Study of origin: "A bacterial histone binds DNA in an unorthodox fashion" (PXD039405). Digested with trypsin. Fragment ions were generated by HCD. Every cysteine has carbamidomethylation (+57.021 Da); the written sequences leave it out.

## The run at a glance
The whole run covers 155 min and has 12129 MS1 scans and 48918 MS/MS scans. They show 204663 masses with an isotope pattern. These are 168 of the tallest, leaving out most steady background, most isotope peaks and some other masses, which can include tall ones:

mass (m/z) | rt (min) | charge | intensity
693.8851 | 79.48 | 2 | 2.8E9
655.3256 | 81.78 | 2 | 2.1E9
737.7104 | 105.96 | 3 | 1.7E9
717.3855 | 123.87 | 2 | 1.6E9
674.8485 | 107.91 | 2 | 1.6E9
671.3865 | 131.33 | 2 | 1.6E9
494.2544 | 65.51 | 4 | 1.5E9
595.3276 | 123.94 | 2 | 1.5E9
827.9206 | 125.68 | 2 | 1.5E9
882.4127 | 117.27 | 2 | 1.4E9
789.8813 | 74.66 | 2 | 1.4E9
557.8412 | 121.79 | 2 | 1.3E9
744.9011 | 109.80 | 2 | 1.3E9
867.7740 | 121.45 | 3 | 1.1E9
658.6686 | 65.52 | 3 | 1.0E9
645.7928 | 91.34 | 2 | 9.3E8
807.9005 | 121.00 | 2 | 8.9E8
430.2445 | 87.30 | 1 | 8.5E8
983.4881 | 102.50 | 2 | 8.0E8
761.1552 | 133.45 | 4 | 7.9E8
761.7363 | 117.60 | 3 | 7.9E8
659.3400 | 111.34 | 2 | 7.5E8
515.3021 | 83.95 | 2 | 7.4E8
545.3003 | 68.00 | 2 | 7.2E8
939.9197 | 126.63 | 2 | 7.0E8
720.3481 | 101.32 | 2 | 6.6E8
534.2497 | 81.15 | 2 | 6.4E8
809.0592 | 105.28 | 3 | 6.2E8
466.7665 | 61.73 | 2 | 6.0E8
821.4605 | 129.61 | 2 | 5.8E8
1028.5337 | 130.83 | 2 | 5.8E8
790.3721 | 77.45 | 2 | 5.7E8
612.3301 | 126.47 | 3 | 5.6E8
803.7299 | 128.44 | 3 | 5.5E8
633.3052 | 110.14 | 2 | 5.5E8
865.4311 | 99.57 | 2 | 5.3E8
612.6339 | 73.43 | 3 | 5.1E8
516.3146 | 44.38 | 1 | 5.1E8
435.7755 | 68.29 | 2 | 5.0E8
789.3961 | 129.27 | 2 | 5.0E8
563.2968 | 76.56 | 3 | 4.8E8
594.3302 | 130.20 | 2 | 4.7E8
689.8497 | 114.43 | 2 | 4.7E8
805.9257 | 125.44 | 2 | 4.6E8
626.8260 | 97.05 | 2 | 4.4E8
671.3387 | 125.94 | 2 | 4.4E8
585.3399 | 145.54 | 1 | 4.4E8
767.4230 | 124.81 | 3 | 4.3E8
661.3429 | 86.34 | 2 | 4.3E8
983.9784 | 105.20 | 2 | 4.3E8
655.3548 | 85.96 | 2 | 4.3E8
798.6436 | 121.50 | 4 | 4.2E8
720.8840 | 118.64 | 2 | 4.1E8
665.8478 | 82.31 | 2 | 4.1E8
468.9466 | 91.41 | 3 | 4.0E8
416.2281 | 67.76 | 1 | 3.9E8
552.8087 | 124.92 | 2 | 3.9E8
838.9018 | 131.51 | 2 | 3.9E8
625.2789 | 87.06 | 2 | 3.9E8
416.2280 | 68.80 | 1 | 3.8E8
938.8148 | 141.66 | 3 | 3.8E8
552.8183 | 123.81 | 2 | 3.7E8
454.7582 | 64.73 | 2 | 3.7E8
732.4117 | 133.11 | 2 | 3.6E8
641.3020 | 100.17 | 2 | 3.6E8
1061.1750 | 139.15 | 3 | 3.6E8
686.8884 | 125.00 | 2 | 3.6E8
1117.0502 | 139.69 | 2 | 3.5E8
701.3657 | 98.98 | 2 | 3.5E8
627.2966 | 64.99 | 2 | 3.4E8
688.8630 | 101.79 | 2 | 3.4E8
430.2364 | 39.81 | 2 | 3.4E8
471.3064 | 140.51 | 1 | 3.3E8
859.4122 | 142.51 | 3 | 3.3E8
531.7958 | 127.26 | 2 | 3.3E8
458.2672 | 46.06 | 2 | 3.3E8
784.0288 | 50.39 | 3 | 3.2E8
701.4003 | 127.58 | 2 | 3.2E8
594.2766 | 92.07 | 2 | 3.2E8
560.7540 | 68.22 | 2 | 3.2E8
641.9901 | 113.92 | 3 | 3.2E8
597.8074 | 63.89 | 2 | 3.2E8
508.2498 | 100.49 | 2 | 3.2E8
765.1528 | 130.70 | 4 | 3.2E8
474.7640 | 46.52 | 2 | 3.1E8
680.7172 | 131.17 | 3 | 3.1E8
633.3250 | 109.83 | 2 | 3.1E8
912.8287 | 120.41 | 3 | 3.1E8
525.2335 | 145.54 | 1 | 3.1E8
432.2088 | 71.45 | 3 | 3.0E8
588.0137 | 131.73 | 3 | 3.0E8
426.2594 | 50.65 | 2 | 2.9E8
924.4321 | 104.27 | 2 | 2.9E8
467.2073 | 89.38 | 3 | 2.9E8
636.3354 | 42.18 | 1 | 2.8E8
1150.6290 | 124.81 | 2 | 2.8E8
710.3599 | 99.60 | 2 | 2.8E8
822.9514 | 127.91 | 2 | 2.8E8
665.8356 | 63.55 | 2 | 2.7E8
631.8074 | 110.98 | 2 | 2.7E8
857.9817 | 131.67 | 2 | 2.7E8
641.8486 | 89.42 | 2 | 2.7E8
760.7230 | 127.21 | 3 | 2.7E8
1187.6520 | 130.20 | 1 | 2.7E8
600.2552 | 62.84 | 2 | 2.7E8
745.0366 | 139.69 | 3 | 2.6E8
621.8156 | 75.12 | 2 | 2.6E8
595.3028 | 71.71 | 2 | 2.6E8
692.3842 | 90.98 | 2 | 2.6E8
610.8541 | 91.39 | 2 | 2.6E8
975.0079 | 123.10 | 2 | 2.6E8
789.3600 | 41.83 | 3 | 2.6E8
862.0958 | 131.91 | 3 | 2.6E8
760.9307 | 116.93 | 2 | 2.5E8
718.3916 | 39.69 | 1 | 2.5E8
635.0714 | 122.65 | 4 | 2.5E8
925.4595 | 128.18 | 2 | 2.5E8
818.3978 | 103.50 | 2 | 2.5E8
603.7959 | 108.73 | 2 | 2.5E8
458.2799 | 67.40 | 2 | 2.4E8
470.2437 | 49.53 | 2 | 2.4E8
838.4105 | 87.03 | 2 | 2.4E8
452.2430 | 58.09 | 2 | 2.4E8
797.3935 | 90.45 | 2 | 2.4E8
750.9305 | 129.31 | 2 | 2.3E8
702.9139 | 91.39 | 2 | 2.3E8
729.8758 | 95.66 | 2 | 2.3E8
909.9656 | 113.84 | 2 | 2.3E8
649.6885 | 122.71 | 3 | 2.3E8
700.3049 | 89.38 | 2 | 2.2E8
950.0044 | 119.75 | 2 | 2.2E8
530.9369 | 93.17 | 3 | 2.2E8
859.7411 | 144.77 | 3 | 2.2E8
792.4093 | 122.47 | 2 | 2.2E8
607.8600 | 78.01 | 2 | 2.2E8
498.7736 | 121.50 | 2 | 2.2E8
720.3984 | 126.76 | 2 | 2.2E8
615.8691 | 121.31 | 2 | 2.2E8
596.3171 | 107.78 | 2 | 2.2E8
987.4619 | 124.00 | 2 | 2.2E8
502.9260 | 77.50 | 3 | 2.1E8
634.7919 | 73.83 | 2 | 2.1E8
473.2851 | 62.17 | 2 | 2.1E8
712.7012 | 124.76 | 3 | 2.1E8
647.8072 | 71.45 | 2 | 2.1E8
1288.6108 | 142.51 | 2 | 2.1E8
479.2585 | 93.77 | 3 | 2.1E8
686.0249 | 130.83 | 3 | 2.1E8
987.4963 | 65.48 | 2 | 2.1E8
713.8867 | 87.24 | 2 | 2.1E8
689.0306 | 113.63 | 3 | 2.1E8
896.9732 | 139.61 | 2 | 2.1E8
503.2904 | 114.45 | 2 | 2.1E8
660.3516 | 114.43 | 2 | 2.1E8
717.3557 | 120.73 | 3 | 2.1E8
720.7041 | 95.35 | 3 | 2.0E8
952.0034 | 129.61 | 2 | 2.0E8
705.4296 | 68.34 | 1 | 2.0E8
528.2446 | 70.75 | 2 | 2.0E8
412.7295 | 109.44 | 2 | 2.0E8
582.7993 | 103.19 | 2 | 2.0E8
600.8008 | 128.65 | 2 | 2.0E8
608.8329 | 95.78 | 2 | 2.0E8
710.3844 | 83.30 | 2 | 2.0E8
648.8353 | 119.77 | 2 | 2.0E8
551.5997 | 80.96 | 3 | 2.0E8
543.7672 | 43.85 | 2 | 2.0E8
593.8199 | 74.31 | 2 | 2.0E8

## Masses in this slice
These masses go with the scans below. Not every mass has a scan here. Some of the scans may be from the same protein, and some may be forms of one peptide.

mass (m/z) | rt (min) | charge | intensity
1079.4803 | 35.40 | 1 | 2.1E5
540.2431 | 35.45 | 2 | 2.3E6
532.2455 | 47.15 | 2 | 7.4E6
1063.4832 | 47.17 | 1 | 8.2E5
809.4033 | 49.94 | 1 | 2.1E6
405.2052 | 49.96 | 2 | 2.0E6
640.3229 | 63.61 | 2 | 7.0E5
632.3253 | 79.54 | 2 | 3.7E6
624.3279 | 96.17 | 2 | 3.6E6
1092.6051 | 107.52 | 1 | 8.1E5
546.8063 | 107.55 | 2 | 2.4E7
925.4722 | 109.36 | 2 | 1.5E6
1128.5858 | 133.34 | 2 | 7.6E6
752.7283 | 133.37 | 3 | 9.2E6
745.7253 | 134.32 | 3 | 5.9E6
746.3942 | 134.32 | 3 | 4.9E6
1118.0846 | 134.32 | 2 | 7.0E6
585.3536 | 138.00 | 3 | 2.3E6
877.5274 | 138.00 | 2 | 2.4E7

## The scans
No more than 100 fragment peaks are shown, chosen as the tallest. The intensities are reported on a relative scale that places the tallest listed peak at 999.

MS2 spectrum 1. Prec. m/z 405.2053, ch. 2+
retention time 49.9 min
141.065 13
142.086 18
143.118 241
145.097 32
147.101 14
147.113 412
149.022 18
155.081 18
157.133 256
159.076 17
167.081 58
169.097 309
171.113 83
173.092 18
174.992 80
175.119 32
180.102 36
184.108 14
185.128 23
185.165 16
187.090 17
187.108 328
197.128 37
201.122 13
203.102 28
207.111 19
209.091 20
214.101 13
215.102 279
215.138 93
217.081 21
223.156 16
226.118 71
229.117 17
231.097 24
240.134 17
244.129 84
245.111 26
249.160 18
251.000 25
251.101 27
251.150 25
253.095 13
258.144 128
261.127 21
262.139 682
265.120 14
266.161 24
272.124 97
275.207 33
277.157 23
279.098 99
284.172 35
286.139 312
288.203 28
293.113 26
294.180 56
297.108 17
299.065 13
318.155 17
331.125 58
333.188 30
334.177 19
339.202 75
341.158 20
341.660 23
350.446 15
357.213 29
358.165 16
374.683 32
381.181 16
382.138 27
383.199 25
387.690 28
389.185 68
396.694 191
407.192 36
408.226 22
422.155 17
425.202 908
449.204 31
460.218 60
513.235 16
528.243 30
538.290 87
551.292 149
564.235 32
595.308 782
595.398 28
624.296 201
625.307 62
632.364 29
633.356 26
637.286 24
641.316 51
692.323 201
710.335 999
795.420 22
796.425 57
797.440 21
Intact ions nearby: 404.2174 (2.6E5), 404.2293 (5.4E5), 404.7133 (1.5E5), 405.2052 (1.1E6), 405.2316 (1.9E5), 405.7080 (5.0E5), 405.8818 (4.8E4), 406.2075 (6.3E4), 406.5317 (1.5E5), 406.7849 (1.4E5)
Rank 1: VDGIYDK
Reliability: almost certain, 99%
Protein: Uridylate kinase (pyrH, Q6MGY5)
Peak labels: 147.113 [y1] | 262.139 [y2] | 425.202 [y3] | 538.290 [y4] | 595.308 [y5] | 710.335 [y6] | 215.102 [b2] | 272.124 [b3] | 245.111 [y2-NH3] | 407.192 [y3-H2O] | 692.323 [y6-H2O] | 187.108 [a2] | 244.129 [a3] | 396.694 [parent-NH3(2+)] | 143.118 [GI-CO internal] | 171.113 [GI internal] | 249.160 [IY-CO internal] | 251.101 [YD-CO internal] | 277.157 [IY internal] | 279.098 [YD internal] | 286.139 [DGI internal] | 334.177 [GIY internal] | 449.204 [DGIY internal]

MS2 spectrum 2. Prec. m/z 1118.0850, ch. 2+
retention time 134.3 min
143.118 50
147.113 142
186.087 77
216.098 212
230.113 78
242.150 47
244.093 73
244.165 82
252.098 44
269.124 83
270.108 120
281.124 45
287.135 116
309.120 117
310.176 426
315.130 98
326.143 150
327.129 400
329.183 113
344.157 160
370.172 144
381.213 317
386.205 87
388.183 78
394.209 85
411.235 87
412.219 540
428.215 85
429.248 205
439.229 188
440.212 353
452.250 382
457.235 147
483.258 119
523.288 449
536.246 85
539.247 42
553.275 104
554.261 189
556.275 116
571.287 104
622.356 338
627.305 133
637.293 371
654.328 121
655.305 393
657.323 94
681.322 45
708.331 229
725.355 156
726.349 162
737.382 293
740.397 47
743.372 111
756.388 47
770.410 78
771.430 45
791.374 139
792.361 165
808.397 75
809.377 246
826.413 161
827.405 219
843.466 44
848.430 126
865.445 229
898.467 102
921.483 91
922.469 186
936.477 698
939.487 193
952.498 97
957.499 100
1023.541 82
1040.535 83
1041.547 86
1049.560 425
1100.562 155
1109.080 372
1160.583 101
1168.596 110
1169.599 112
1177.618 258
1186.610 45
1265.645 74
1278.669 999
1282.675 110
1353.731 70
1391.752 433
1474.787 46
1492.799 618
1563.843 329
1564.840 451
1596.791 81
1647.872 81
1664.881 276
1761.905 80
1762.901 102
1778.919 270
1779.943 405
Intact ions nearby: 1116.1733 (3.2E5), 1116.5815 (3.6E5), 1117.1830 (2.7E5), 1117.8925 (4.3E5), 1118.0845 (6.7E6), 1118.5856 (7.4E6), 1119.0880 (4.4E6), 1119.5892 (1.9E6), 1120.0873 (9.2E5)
Rank 1: QGTGINTATITQIAQDVAAAYK
Reliability: almost certain, 99%
Protein: Uridylate kinase (pyrH, Q6MGY5)
Peak labels: 147.113 [y1] | 310.176 [y2] | 381.213 [y3] | 452.250 [y4] | 523.288 [y5] | 622.356 [y6] | 737.382 [y7] | 865.445 [y8] | 936.477 [y9] | 1049.560 [y10] | 1177.618 [y11] | 1278.669 [y12] | 1391.752 [y13] | 1492.799 [y14] | 1563.843 [y15] | 1664.881 [y16] | 1778.919 [y17] | 186.087 [b2] | 287.135 [b3] | 344.157 [b4] | 571.287 [b6] | 743.372 [b8] | 957.499 [b10] | 1186.610 [b12] | 1474.787 [y14-H2O] | 1647.872 [y16-NH3] | 1761.905 [y17-NH3] | 269.124 [b3-H2O] | 270.108 [b3-NH3] | 326.143 [b4-H2O] | 327.129 [b4-NH3] | 439.229 [b5-H2O] | 440.212 [b5-NH3] | 553.275 [b6-H2O] | 554.261 [b6-NH3] | 655.305 [b7-NH3] | 725.355 [b8-H2O] | 826.413 [b9-H2O] | 939.487 [b10-H2O] | 1040.535 [b11-H2O] | 1168.596 [b12-H2O] | 1596.791 [b16-NH3] | 1109.080 [parent-H2O(2+)] | 216.098 [NT internal] | 230.113 [TQ internal] | 242.150 [QI internal] | 244.093 [QD internal] | 315.130 [AQD internal] | 329.183 [INT internal] | 386.205 [TGIN internal] | 388.183 [NTAT internal] | 428.215 [IAQD internal] | 1169.599 [b12-H2O isotope] | 1564.840 [y15 isotope] | 1762.901 [y17-NH3 isotope]

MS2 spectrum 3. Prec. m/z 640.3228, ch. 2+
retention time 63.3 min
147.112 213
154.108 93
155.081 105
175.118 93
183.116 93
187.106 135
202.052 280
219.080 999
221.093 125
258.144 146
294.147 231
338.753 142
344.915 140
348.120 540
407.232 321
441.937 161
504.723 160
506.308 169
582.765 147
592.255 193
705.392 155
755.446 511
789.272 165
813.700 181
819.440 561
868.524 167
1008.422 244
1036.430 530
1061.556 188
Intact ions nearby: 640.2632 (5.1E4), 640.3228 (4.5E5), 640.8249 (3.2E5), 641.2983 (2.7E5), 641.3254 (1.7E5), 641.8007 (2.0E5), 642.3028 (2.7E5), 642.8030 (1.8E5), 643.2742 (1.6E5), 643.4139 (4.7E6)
Rank 1: AM(ox)EINAQVIM(ox)K
Reliability: almost certain, 99%
Protein: Uridylate kinase (pyrH, Q6MGY5)
Peak labels: 147.112 [y1] | 294.147 [y2] | 407.232 [y3] | 506.308 [y4] | 705.392 [y6] | 819.440 [y7] | 1061.556 [y9] | 219.080 [b2] | 348.120 [b3] | 868.524 [y8-CH4SO] | 155.081 [b2-CH4SO]

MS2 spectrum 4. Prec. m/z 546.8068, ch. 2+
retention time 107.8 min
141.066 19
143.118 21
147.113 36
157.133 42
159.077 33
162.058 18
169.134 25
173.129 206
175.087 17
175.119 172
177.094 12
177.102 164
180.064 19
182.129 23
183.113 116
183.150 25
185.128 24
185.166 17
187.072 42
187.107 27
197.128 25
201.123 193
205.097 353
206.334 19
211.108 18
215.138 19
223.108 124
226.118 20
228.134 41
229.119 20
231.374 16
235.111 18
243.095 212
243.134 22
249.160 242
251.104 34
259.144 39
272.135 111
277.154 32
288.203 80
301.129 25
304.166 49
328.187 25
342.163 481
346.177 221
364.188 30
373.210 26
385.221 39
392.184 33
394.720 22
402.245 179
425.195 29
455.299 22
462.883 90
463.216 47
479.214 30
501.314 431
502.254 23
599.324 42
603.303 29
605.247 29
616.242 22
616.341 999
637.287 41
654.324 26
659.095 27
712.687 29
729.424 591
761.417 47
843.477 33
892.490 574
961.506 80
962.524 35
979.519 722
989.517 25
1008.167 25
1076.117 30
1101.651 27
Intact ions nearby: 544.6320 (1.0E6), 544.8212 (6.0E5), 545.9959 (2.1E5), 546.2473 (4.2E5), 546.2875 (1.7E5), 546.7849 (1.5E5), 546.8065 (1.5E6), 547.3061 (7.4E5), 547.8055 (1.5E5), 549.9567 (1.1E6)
Rank 1: ISYIDVLNR
Reliability: almost certain, 99%
Protein: Uridylate kinase (pyrH, Q6MGY5)
Peak labels: 175.119 [y1] | 402.245 [y3] | 501.314 [y4] | 616.341 [y5] | 729.424 [y6] | 892.490 [y7] | 979.519 [y8] | 201.123 [b2] | 364.188 [b3] | 272.135 [y2-NH3] | 385.221 [y3-NH3] | 961.506 [y8-H2O] | 183.113 [b2-H2O] | 346.177 [b3-H2O] | 173.129 [a2] | 223.108 [SY-CO internal] | 228.134 [LN internal] | 229.119 [ID internal] | 249.160 [YI-CO internal] | 251.104 [SY internal] | 277.154 [YI internal] | 328.187 [IDV internal] | 392.184 [YID internal] | 479.214 [SYID internal]

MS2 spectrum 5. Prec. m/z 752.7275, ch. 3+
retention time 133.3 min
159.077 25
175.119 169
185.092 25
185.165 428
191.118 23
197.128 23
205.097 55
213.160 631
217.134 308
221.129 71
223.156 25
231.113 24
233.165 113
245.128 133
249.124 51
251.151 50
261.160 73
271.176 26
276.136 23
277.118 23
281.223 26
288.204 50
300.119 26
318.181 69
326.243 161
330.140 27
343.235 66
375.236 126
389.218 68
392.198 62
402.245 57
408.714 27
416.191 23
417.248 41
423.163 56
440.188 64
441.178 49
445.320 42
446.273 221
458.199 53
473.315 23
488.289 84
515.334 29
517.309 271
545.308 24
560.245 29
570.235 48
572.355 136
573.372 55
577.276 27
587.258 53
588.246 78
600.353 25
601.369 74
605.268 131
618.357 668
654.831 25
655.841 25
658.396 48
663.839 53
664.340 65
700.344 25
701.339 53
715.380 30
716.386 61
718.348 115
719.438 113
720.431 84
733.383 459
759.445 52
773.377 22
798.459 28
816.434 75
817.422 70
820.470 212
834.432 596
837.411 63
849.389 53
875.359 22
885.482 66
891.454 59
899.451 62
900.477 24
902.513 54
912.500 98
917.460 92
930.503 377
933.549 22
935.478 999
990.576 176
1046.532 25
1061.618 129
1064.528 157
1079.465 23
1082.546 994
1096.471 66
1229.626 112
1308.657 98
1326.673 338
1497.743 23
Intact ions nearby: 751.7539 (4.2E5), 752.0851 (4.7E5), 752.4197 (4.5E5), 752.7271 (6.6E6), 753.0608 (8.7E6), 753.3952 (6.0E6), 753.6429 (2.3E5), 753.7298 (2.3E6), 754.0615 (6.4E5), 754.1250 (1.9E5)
Rank 1: LVIFGAGTGNPFFTTDTAASLR
Reliability: more likely than not, 70%
Lower-ranked matches: IVIFGAGTGNPFFTTDTAASLR, less likely, 25%
These differ only by I and L, which have the same mass.
Protein: Uridylate kinase (pyrH, Q6MGY5)
Peak labels, assuming the first: 175.119 [y1] | 288.204 [y2] | 375.236 [y3] | 446.273 [y4] | 517.309 [y5] | 618.357 [y6] | 733.383 [y7] | 834.432 [y8] | 935.478 [y9] | 1082.546 [y10] | 1229.626 [y11] | 1326.673 [y12] | 663.839 [y12(2+)] | 1497.743 [y14] | 213.160 [b2] | 326.243 [b3] | 473.315 [b4] | 601.369 [b6] | 658.396 [b7] | 759.445 [b8] | 930.503 [b10] | 271.176 [y2-NH3] | 600.353 [y6-H2O] | 715.380 [y7-H2O] | 816.434 [y8-H2O] | 408.714 [y8-H2O(2+)] | 917.460 [y9-H2O] | 1064.528 [y10-H2O] | 1308.657 [y12-H2O] | 654.831 [y12-H2O(2+)] | 798.459 [b9-H2O] | 912.500 [b10-H2O] | 185.165 [a2] | 445.320 [a4] | 902.513 [a10] | 159.077 [GT internal] | 205.097 [FG internal] | 217.134 [PF-CO internal] | 221.129 [FT-CO internal] | 231.113 [FT-H2O internal] | 233.165 [IF-CO internal] | 245.128 [PF internal] | 249.124 [FT internal] | 261.160 [IF internal] | 276.136 [FGA internal] | 318.181 [IFG internal] | 330.140 [GTGN internal] | 389.218 [IFGA internal] | 392.198 [PFF internal] | 416.191 [GNPF internal] | 417.248 [VIFG internal] | 664.340 [y12(2+) isotope]

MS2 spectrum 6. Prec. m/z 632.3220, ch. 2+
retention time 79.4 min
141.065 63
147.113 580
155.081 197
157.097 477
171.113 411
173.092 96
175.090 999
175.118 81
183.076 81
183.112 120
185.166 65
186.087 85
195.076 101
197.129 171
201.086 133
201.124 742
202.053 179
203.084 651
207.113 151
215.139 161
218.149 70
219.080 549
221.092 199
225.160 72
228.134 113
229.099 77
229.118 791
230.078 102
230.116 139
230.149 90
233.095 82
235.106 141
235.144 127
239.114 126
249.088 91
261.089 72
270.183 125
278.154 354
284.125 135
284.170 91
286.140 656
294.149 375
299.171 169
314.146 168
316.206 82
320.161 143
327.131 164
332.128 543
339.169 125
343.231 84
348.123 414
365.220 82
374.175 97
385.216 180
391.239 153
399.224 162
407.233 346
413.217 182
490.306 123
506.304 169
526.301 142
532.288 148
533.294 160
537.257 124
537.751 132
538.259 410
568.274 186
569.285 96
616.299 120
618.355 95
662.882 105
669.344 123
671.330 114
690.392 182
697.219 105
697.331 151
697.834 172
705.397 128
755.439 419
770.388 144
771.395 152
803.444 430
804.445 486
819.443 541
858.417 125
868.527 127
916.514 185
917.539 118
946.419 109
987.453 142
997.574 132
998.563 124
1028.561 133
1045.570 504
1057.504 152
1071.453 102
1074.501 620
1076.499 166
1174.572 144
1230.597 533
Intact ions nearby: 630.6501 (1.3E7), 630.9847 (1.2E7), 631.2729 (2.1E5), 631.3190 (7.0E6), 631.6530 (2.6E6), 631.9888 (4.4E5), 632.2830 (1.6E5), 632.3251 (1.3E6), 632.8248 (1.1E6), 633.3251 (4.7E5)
Relative to scan 3, the neutral mass is about 16.00 Da lighter. Shared peaks include that scan's b2, b3 and y1. Shifted by that mass: that scan's y2 to 278.154, y3 to 391.239, y4 to 490.306, y7 to 803.444, y9 to 1045.570.
Rank 1: AM(ox)EINAQVIMK
Reliability: highly likely, 90%
Protein: Uridylate kinase (pyrH, Q6MGY5)
Peak labels: 147.113 [y1] | 278.154 [y2] | 391.239 [y3] | 490.306 [y4] | 803.444 [y7] | 1045.570 [y9] | 219.080 [b2] | 348.123 [b3] | 155.081 [b2-CH4SO] | 284.125 [b3-CH4SO]

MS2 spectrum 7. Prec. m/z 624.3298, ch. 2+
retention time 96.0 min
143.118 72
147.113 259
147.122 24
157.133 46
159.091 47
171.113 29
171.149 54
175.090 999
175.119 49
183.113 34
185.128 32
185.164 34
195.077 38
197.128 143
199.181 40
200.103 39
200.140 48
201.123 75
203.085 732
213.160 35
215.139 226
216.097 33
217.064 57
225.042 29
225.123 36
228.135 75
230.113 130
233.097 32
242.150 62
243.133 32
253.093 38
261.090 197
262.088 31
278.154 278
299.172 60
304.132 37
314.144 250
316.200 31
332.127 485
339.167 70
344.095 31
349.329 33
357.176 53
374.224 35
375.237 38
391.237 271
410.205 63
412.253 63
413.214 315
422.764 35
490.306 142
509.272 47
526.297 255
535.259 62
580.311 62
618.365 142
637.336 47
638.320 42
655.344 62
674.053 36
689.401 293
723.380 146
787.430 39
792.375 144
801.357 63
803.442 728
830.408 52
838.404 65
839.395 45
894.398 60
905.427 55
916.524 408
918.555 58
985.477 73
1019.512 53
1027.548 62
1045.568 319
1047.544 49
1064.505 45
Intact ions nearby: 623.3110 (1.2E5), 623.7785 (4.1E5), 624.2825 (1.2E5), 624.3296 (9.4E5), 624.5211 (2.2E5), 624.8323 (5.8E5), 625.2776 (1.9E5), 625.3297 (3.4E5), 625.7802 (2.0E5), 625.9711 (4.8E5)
Against scan 6, this peptide measures about 15.98 Da lighter. Shared peaks include that scan's y1, y2, y3, y4, y7 and y9.
Rank 1: AMEINAQVIMK
Reliability: almost certain, 99%
Protein: Uridylate kinase (pyrH, Q6MGY5)
Peak labels: 147.113 [y1] | 278.154 [y2] | 391.237 [y3] | 490.306 [y4] | 618.365 [y5] | 689.401 [y6] | 803.442 [y7] | 916.524 [y8] | 1045.568 [y9] | 203.085 [b2] | 332.127 [b3] | 175.090 [a2] | 304.132 [a3] | 185.164 [VI-CO internal] | 200.103 [AQ internal] | 200.140 [IN-CO internal] | 213.160 [VI internal] | 215.139 [EI-CO internal] | 225.123 [EI-H2O internal] | 228.135 [IN internal] | 233.097 [ME-CO internal] | 243.133 [EI internal] | 261.090 [ME internal] | 299.172 [INA internal] | 314.144 [NAQ internal] | 339.167 [EIN-H2O internal] | 357.176 [EIN internal] | 412.253 [AQVI internal] | 413.214 [NAQV internal]

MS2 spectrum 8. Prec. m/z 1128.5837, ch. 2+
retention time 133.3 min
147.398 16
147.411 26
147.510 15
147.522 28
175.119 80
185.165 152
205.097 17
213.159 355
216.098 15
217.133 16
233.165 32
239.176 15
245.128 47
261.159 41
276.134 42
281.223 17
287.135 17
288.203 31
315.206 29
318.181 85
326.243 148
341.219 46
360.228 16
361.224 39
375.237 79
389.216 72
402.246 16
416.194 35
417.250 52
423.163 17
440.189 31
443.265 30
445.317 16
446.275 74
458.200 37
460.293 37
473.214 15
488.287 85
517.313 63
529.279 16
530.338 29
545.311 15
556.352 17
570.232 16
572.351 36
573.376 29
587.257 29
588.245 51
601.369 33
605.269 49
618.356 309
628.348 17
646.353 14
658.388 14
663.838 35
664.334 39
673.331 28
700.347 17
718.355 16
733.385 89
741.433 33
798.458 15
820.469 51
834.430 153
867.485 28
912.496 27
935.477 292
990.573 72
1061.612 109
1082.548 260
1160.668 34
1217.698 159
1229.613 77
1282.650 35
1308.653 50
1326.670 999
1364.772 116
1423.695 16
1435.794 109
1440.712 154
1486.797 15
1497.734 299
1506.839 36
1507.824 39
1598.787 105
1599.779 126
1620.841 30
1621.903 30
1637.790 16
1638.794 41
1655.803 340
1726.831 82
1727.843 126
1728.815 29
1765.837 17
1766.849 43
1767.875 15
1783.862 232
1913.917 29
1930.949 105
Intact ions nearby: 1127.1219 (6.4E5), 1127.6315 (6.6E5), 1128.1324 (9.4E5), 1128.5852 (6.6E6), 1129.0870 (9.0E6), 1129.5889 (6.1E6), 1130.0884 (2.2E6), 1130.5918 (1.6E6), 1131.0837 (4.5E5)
Rank 1: LVIFGAGTGNPFFTTDTAASLR
Reliability: more likely than not, 70%
Lower-ranked matches: IVIFGAGTGNPFFTTDTAASLR, less likely, 25%
These differ only by I and L, which have the same mass.
Protein: Uridylate kinase (pyrH, Q6MGY5)
Peak labels, assuming the first: 175.119 [y1] | 288.203 [y2] | 375.237 [y3] | 446.275 [y4] | 517.313 [y5] | 618.356 [y6] | 733.385 [y7] | 834.430 [y8] | 935.477 [y9] | 1082.548 [y10] | 1229.613 [y11] | 1326.670 [y12] | 663.838 [y12(2+)] | 1440.712 [y13] | 1497.734 [y14] | 1598.787 [y15] | 1655.803 [y16] | 1726.831 [y17] | 1783.862 [y18] | 1930.949 [y19] | 213.159 [b2] | 326.243 [b3] | 530.338 [b5] | 601.369 [b6] | 658.388 [b7] | 1308.653 [y12-H2O] | 1423.695 [y13-NH3] | 1637.790 [y16-H2O] | 1765.837 [y18-H2O] | 1766.849 [y18-NH3] | 1913.917 [y19-NH3] | 741.433 [b8-H2O] | 798.458 [b9-H2O] | 912.496 [b10-H2O] | 185.165 [a2] | 573.376 [a6] | 205.097 [FG internal] | 216.098 [GTG internal] | 217.133 [PF-CO internal] | 233.165 [IF-CO internal] | 245.128 [PF internal] | 261.159 [IF internal] | 276.134 [FGA internal] | 287.135 [GAGT internal] | 318.181 [IFG internal] | 360.228 [VIF internal] | 389.216 [IFGA internal] | 416.194 [GNPF internal] | 417.250 [VIFG internal] | 664.334 [y12(2+) isotope] | 1599.779 [y15 isotope] | 1727.843 [y17 isotope]

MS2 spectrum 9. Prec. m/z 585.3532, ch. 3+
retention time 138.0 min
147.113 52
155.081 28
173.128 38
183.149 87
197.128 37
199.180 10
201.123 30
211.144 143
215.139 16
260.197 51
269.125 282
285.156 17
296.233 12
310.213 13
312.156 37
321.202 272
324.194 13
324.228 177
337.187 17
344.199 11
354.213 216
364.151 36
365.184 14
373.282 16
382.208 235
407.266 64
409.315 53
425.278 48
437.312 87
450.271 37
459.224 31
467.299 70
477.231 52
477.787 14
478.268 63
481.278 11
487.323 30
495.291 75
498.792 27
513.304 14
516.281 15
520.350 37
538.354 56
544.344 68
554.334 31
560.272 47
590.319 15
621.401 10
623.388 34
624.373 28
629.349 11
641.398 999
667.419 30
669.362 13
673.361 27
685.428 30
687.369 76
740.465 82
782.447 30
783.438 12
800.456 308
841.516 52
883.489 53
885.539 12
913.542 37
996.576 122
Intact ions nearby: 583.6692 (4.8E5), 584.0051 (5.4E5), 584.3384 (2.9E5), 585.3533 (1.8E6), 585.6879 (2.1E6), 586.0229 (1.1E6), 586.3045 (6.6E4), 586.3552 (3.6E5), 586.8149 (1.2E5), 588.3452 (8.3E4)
Rank 1: LPIITFDLTVPGNILK
Reliability: almost certain, 99%
Protein: Uridylate kinase (pyrH, Q6MGY5)
Peak labels: 147.113 [y1] | 260.197 [y2] | 373.282 [y3] | 487.323 [y4] | 544.344 [y5] | 641.398 [y6] | 321.202 [y6(2+)] | 740.465 [y7] | 841.516 [y8] | 211.144 [b2] | 324.228 [b3] | 437.312 [b4] | 538.354 [b5] | 685.428 [b6] | 800.456 [b7] | 913.542 [b8] | 624.373 [y6-NH3] | 520.350 [b5-H2O] | 667.419 [b6-H2O] | 782.447 [b7-H2O] | 996.576 [b9-H2O] | 183.149 [a2] | 296.233 [a3] | 409.315 [a4] | 885.539 [a8] | 155.081 [PG internal] | 173.128 [TV-CO internal] | 197.128 [VP internal] | 201.123 [TV internal] | 215.139 [IT internal] | 269.125 [PGN internal] | 285.156 [GNI internal] | 364.151 [TFD internal] | 382.208 [PGNI internal] | 425.278 [PIIT internal] | 477.231 [ITFD internal] | 495.291 [PGNIL internal] | 687.369 [PIITFD internal]

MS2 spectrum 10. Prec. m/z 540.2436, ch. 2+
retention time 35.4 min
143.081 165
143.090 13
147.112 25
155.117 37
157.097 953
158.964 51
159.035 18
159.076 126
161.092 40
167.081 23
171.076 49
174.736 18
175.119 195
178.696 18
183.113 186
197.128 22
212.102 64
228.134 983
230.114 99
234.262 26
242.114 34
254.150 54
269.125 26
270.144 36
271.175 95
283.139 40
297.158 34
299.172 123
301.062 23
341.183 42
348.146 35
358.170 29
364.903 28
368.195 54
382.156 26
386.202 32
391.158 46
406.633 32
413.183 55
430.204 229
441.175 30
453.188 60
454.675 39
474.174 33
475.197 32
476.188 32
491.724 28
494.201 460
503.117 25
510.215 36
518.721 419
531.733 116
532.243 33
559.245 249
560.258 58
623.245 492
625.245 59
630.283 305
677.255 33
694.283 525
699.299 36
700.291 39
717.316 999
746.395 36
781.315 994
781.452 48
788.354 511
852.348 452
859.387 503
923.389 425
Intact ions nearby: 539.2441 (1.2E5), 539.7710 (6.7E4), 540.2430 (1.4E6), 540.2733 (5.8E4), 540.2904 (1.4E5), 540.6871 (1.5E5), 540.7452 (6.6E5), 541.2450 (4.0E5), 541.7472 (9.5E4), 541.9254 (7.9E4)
Rank 1: GVAASAEGM(ox)DR
Reliability: almost certain, 99%
Protein: Uridylate kinase (pyrH, Q6MGY5)
Peak labels: 175.119 [y1] | 494.201 [y4] | 623.245 [y5] | 694.283 [y6] | 781.315 [y7] | 391.158 [y7(2+)] | 852.348 [y8] | 923.389 [y9] | 157.097 [b2] | 228.134 [b3] | 299.172 [b4] | 386.202 [b5] | 430.204 [y4-CH4SO] | 476.188 [y4-H2O] | 559.245 [y5-CH4SO] | 630.283 [y6-CH4SO] | 677.255 [y6-NH3] | 717.316 [y7-CH4SO] | 382.156 [y7-H2O(2+)] | 788.354 [y8-CH4SO] | 859.387 [y9-CH4SO] | 453.188 [y9-H2O(2+)] | 368.195 [b5-H2O] | 271.175 [a4] | 531.733 [parent-NH3(2+)] | 143.081 [AA internal] | 159.076 [AS internal] | 212.102 [AAS-H2O internal] | 230.114 [AAS internal]

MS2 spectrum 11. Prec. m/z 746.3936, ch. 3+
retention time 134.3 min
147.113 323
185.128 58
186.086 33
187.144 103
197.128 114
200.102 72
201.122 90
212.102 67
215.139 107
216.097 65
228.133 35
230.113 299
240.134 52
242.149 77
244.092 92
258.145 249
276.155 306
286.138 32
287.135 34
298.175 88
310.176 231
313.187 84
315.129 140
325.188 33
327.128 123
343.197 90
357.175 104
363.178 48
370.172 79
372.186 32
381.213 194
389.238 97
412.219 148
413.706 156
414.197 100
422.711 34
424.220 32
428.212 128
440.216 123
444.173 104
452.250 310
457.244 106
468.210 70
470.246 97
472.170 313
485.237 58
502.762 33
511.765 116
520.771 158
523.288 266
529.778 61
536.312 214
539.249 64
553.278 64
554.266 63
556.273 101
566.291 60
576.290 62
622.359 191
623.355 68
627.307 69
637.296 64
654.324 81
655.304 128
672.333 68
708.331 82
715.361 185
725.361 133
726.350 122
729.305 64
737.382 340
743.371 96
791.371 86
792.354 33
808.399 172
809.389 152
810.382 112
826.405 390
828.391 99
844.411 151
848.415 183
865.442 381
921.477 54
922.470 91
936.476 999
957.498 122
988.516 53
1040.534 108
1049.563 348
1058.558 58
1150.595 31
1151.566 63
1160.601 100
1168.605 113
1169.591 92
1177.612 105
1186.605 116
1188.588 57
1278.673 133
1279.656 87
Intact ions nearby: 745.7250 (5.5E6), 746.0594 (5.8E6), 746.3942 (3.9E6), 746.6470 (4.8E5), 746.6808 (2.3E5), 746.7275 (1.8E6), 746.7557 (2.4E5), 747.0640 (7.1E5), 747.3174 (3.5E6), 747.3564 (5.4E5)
Rank 1: QGTGINTATITQIAQDVAAAYK as its M+2 isotope
Reliability: almost certain, 99%
Protein: Uridylate kinase (pyrH, Q6MGY5)
Peak labels: 147.113 [y1] | 310.176 [y2] | 381.213 [y3] | 452.250 [y4] | 523.288 [y5] | 622.359 [y6] | 737.382 [y7] | 865.442 [y8] | 936.476 [y9] | 1049.563 [y10] | 1177.612 [y11] | 1278.673 [y12] | 186.086 [b2] | 287.135 [b3] | 457.244 [b5] | 672.333 [b7] | 743.371 [b8] | 844.411 [b9] | 957.498 [b10] | 1058.558 [b11] | 1186.605 [b12] | 848.415 [y8-NH3] | 424.220 [y8-H2O(2+)] | 1160.601 [y11-NH3] | 327.128 [b4-NH3] | 440.216 [b5-NH3] | 553.278 [b6-H2O] | 654.324 [b7-H2O] | 655.304 [b7-NH3] | 725.361 [b8-H2O] | 726.350 [b8-NH3] | 826.405 [b9-H2O] | 1040.534 [b11-H2O] | 1168.605 [b12-H2O] | 1169.591 [b12-NH3] | 185.128 [IA internal] | 187.144 [TI-CO internal] | 197.128 [TI-H2O internal] | 200.102 [AQ internal] | 212.102 [TQ-H2O internal] | 215.139 [TI internal] | 216.097 [NT internal] | 228.133 [IN internal] | 230.113 [TQ internal] | 242.149 [QI internal] | 244.092 [QD internal] | 286.138 [DVA internal] | 313.187 [QIA internal] | 315.129 [AQD internal] | 325.188 [ITQ-H2O internal] | 343.197 [ITQ internal] | 357.175 [DVAA internal] | 414.197 [AQDV internal] | 428.212 [IAQD internal]

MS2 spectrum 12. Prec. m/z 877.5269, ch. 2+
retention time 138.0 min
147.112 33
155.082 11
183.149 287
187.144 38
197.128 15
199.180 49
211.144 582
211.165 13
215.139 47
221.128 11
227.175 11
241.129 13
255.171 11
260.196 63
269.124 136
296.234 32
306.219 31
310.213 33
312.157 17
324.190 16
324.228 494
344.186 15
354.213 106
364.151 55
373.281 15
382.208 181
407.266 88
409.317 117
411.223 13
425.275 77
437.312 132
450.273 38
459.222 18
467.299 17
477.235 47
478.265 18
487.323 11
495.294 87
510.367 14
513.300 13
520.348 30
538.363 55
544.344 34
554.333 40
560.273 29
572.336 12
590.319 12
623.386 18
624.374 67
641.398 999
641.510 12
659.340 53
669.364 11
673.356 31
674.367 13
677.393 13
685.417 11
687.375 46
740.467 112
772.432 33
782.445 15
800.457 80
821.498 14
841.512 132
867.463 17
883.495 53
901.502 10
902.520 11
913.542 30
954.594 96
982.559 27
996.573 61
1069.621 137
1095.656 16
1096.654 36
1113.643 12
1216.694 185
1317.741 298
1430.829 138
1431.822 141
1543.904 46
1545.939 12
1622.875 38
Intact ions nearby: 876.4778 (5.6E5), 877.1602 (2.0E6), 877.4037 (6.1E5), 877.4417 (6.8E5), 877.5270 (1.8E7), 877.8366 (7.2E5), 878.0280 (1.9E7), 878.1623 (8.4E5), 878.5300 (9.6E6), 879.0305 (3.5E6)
Same neutral mass as scan 9, at another charge and at about the same time. Recurring here: that scan's y1, y2, y3, y4, y5, y6, y7 and y8.
Rank 1: LPIITFDLTVPGNILK
Reliability: almost certain, 99%
Protein: Uridylate kinase (pyrH, Q6MGY5)
Peak labels: 147.112 [y1] | 260.196 [y2] | 373.281 [y3] | 487.323 [y4] | 544.344 [y5] | 641.398 [y6] | 740.467 [y7] | 841.512 [y8] | 954.594 [y9] | 1069.621 [y10] | 1216.694 [y11] | 1317.741 [y12] | 1430.829 [y13] | 1543.904 [y14] | 211.144 [b2] | 324.228 [b3] | 437.312 [b4] | 538.363 [b5] | 800.457 [b7] | 913.542 [b8] | 1113.643 [b10] | 624.374 [y6-NH3] | 306.219 [b3-H2O] | 520.348 [b5-H2O] | 782.445 [b7-H2O] | 996.573 [b9-H2O] | 1095.656 [b10-H2O] | 183.149 [a2] | 296.234 [a3] | 409.317 [a4] | 510.367 [a5] | 155.082 [PG internal] | 187.144 [IT-CO internal] | 197.128 [VP internal] | 199.180 [II-CO internal] | 215.139 [IT internal] | 227.175 [II internal] | 269.124 [PGN internal] | 364.151 [TFD internal] | 382.208 [PGNI internal] | 425.275 [PIIT internal] | 477.235 [ITFD internal] | 495.294 [PGNIL internal] | 687.375 [PIITFD internal] | 1431.822 [y13 isotope]

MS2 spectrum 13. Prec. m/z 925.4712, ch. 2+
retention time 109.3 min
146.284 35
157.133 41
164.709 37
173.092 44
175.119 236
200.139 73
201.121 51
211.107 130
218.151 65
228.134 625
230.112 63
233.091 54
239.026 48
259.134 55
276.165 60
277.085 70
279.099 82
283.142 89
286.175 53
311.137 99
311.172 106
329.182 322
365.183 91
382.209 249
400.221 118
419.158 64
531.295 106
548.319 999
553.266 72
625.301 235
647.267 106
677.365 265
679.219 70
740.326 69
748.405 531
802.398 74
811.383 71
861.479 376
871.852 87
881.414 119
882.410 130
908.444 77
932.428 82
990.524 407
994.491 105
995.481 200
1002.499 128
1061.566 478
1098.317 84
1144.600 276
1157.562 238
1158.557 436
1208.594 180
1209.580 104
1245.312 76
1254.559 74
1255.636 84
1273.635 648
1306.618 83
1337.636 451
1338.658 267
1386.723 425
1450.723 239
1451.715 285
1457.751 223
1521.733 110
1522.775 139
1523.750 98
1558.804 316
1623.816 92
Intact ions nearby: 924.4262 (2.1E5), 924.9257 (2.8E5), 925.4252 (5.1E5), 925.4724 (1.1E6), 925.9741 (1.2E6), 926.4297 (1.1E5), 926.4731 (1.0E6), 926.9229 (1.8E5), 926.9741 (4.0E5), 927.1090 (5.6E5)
Rank 1: VQTAIEM(ox)AEIAEPYIR
Reliability: almost certain, 99%
Protein: Uridylate kinase (pyrH, Q6MGY5)
Peak labels: 175.119 [y1] | 548.319 [y4] | 677.365 [y5] | 748.405 [y6] | 861.479 [y7] | 990.524 [y8] | 1061.566 [y9] | 531.295 [y9(2+)] | 1208.594 [y10] | 1337.636 [y11] | 1450.723 [y12] | 1521.733 [y13] | 228.134 [b2] | 329.182 [b3] | 400.221 [b4] | 1144.600 [y10-CH4SO] | 1273.635 [y11-CH4SO] | 1386.723 [y12-CH4SO] | 1558.804 [y14-CH4SO] | 211.107 [b2-NH3] | 311.172 [b3-H2O] | 382.209 [b4-H2O] | 200.139 [a2] | 173.092 [TA internal] | 230.112 [QT internal] | 277.085 [EM(ox) internal] | 286.175 [TAI internal] | 1451.715 [y12 isotope]

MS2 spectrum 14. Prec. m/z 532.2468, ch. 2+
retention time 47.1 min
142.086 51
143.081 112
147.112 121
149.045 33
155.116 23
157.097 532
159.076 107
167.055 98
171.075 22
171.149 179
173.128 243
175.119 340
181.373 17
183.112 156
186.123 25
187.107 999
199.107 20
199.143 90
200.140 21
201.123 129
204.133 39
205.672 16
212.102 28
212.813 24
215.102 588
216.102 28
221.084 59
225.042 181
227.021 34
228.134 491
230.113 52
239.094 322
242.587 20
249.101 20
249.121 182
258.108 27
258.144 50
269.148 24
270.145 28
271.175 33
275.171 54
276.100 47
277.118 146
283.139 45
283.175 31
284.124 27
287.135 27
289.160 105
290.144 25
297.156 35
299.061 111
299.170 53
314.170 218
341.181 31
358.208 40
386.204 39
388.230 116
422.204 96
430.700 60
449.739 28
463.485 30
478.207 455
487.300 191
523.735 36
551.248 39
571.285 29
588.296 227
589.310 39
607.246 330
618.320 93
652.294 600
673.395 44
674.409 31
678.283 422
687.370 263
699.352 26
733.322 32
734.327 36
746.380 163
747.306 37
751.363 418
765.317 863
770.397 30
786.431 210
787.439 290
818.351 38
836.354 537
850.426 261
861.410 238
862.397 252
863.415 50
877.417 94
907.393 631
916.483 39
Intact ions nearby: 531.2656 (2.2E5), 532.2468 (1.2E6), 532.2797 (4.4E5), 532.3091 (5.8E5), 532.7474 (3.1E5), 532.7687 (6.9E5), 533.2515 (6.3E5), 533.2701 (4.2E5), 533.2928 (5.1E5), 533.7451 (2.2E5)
Against scan 10, this peptide measures about 15.99 Da lighter. The peaks in common include scan 10's b2, b3, b4, b5 and y1. Moved by the same mass: scan 10's y4 to 478.207, y5 to 607.246, y6 to 678.283, y7 to 765.317, y8 to 836.354.
Rank 1: GVAASAEGMDR
Reliability: almost certain, 99%
Protein: Uridylate kinase (pyrH, Q6MGY5)
Peak labels: 175.119 [y1] | 290.144 [y2] | 478.207 [y4] | 607.246 [y5] | 678.283 [y6] | 765.317 [y7] | 836.354 [y8] | 907.393 [y9] | 157.097 [b2] | 228.134 [b3] | 299.170 [b4] | 386.204 [b5] | 747.306 [y7-H2O] | 818.351 [y8-H2O] | 200.140 [a3] | 271.175 [a4] | 358.208 [a5] | 523.735 [parent-NH3(2+)] | 212.102 [AAS-H2O internal] | 230.113 [AAS internal] | 258.108 [AEG internal]

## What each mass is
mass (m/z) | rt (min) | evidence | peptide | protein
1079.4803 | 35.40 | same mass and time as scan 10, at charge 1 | GVAASAEGM(ox)DR | pyrH
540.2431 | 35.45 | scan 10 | GVAASAEGM(ox)DR | pyrH
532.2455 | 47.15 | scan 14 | GVAASAEGMDR | pyrH
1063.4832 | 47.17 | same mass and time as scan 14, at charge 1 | GVAASAEGMDR | pyrH
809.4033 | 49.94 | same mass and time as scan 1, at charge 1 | VDGIYDK | pyrH
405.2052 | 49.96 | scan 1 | VDGIYDK | pyrH
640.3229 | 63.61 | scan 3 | AM(ox)EINAQVIM(ox)K | pyrH
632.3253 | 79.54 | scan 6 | AM(ox)EINAQVIMK | pyrH
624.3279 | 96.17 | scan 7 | AMEINAQVIMK | pyrH
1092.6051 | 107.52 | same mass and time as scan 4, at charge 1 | ISYIDVLNR | pyrH
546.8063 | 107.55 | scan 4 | ISYIDVLNR | pyrH
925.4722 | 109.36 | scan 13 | VQTAIEM(ox)AEIAEPYIR | pyrH
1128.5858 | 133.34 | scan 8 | LVIFGAGTGNPFFTTDTAASLR (I or L uncertain) | pyrH
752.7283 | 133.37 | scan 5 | LVIFGAGTGNPFFTTDTAASLR (I or L uncertain) | pyrH
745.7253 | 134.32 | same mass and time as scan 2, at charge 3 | QGTGINTATITQIAQDVAAAYK | pyrH
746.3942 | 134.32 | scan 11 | QGTGINTATITQIAQDVAAAYK as its M+2 isotope | pyrH
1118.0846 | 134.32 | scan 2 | QGTGINTATITQIAQDVAAAYK | pyrH
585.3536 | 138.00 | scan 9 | LPIITFDLTVPGNILK | pyrH
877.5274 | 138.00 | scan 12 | LPIITFDLTVPGNILK | pyrH

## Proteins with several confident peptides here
- Scans 1, 2, 3, 4, 5, 6, 7, 8, 9, 10, 11, 12, 13 and 14: 8 peptides of Uridylate kinase (pyrH, Q6MGY5). These scans cover residues 22-43, 60-70, 101-116, 128-160, 164-170, 184-192 and 210-225 of its 237 residues.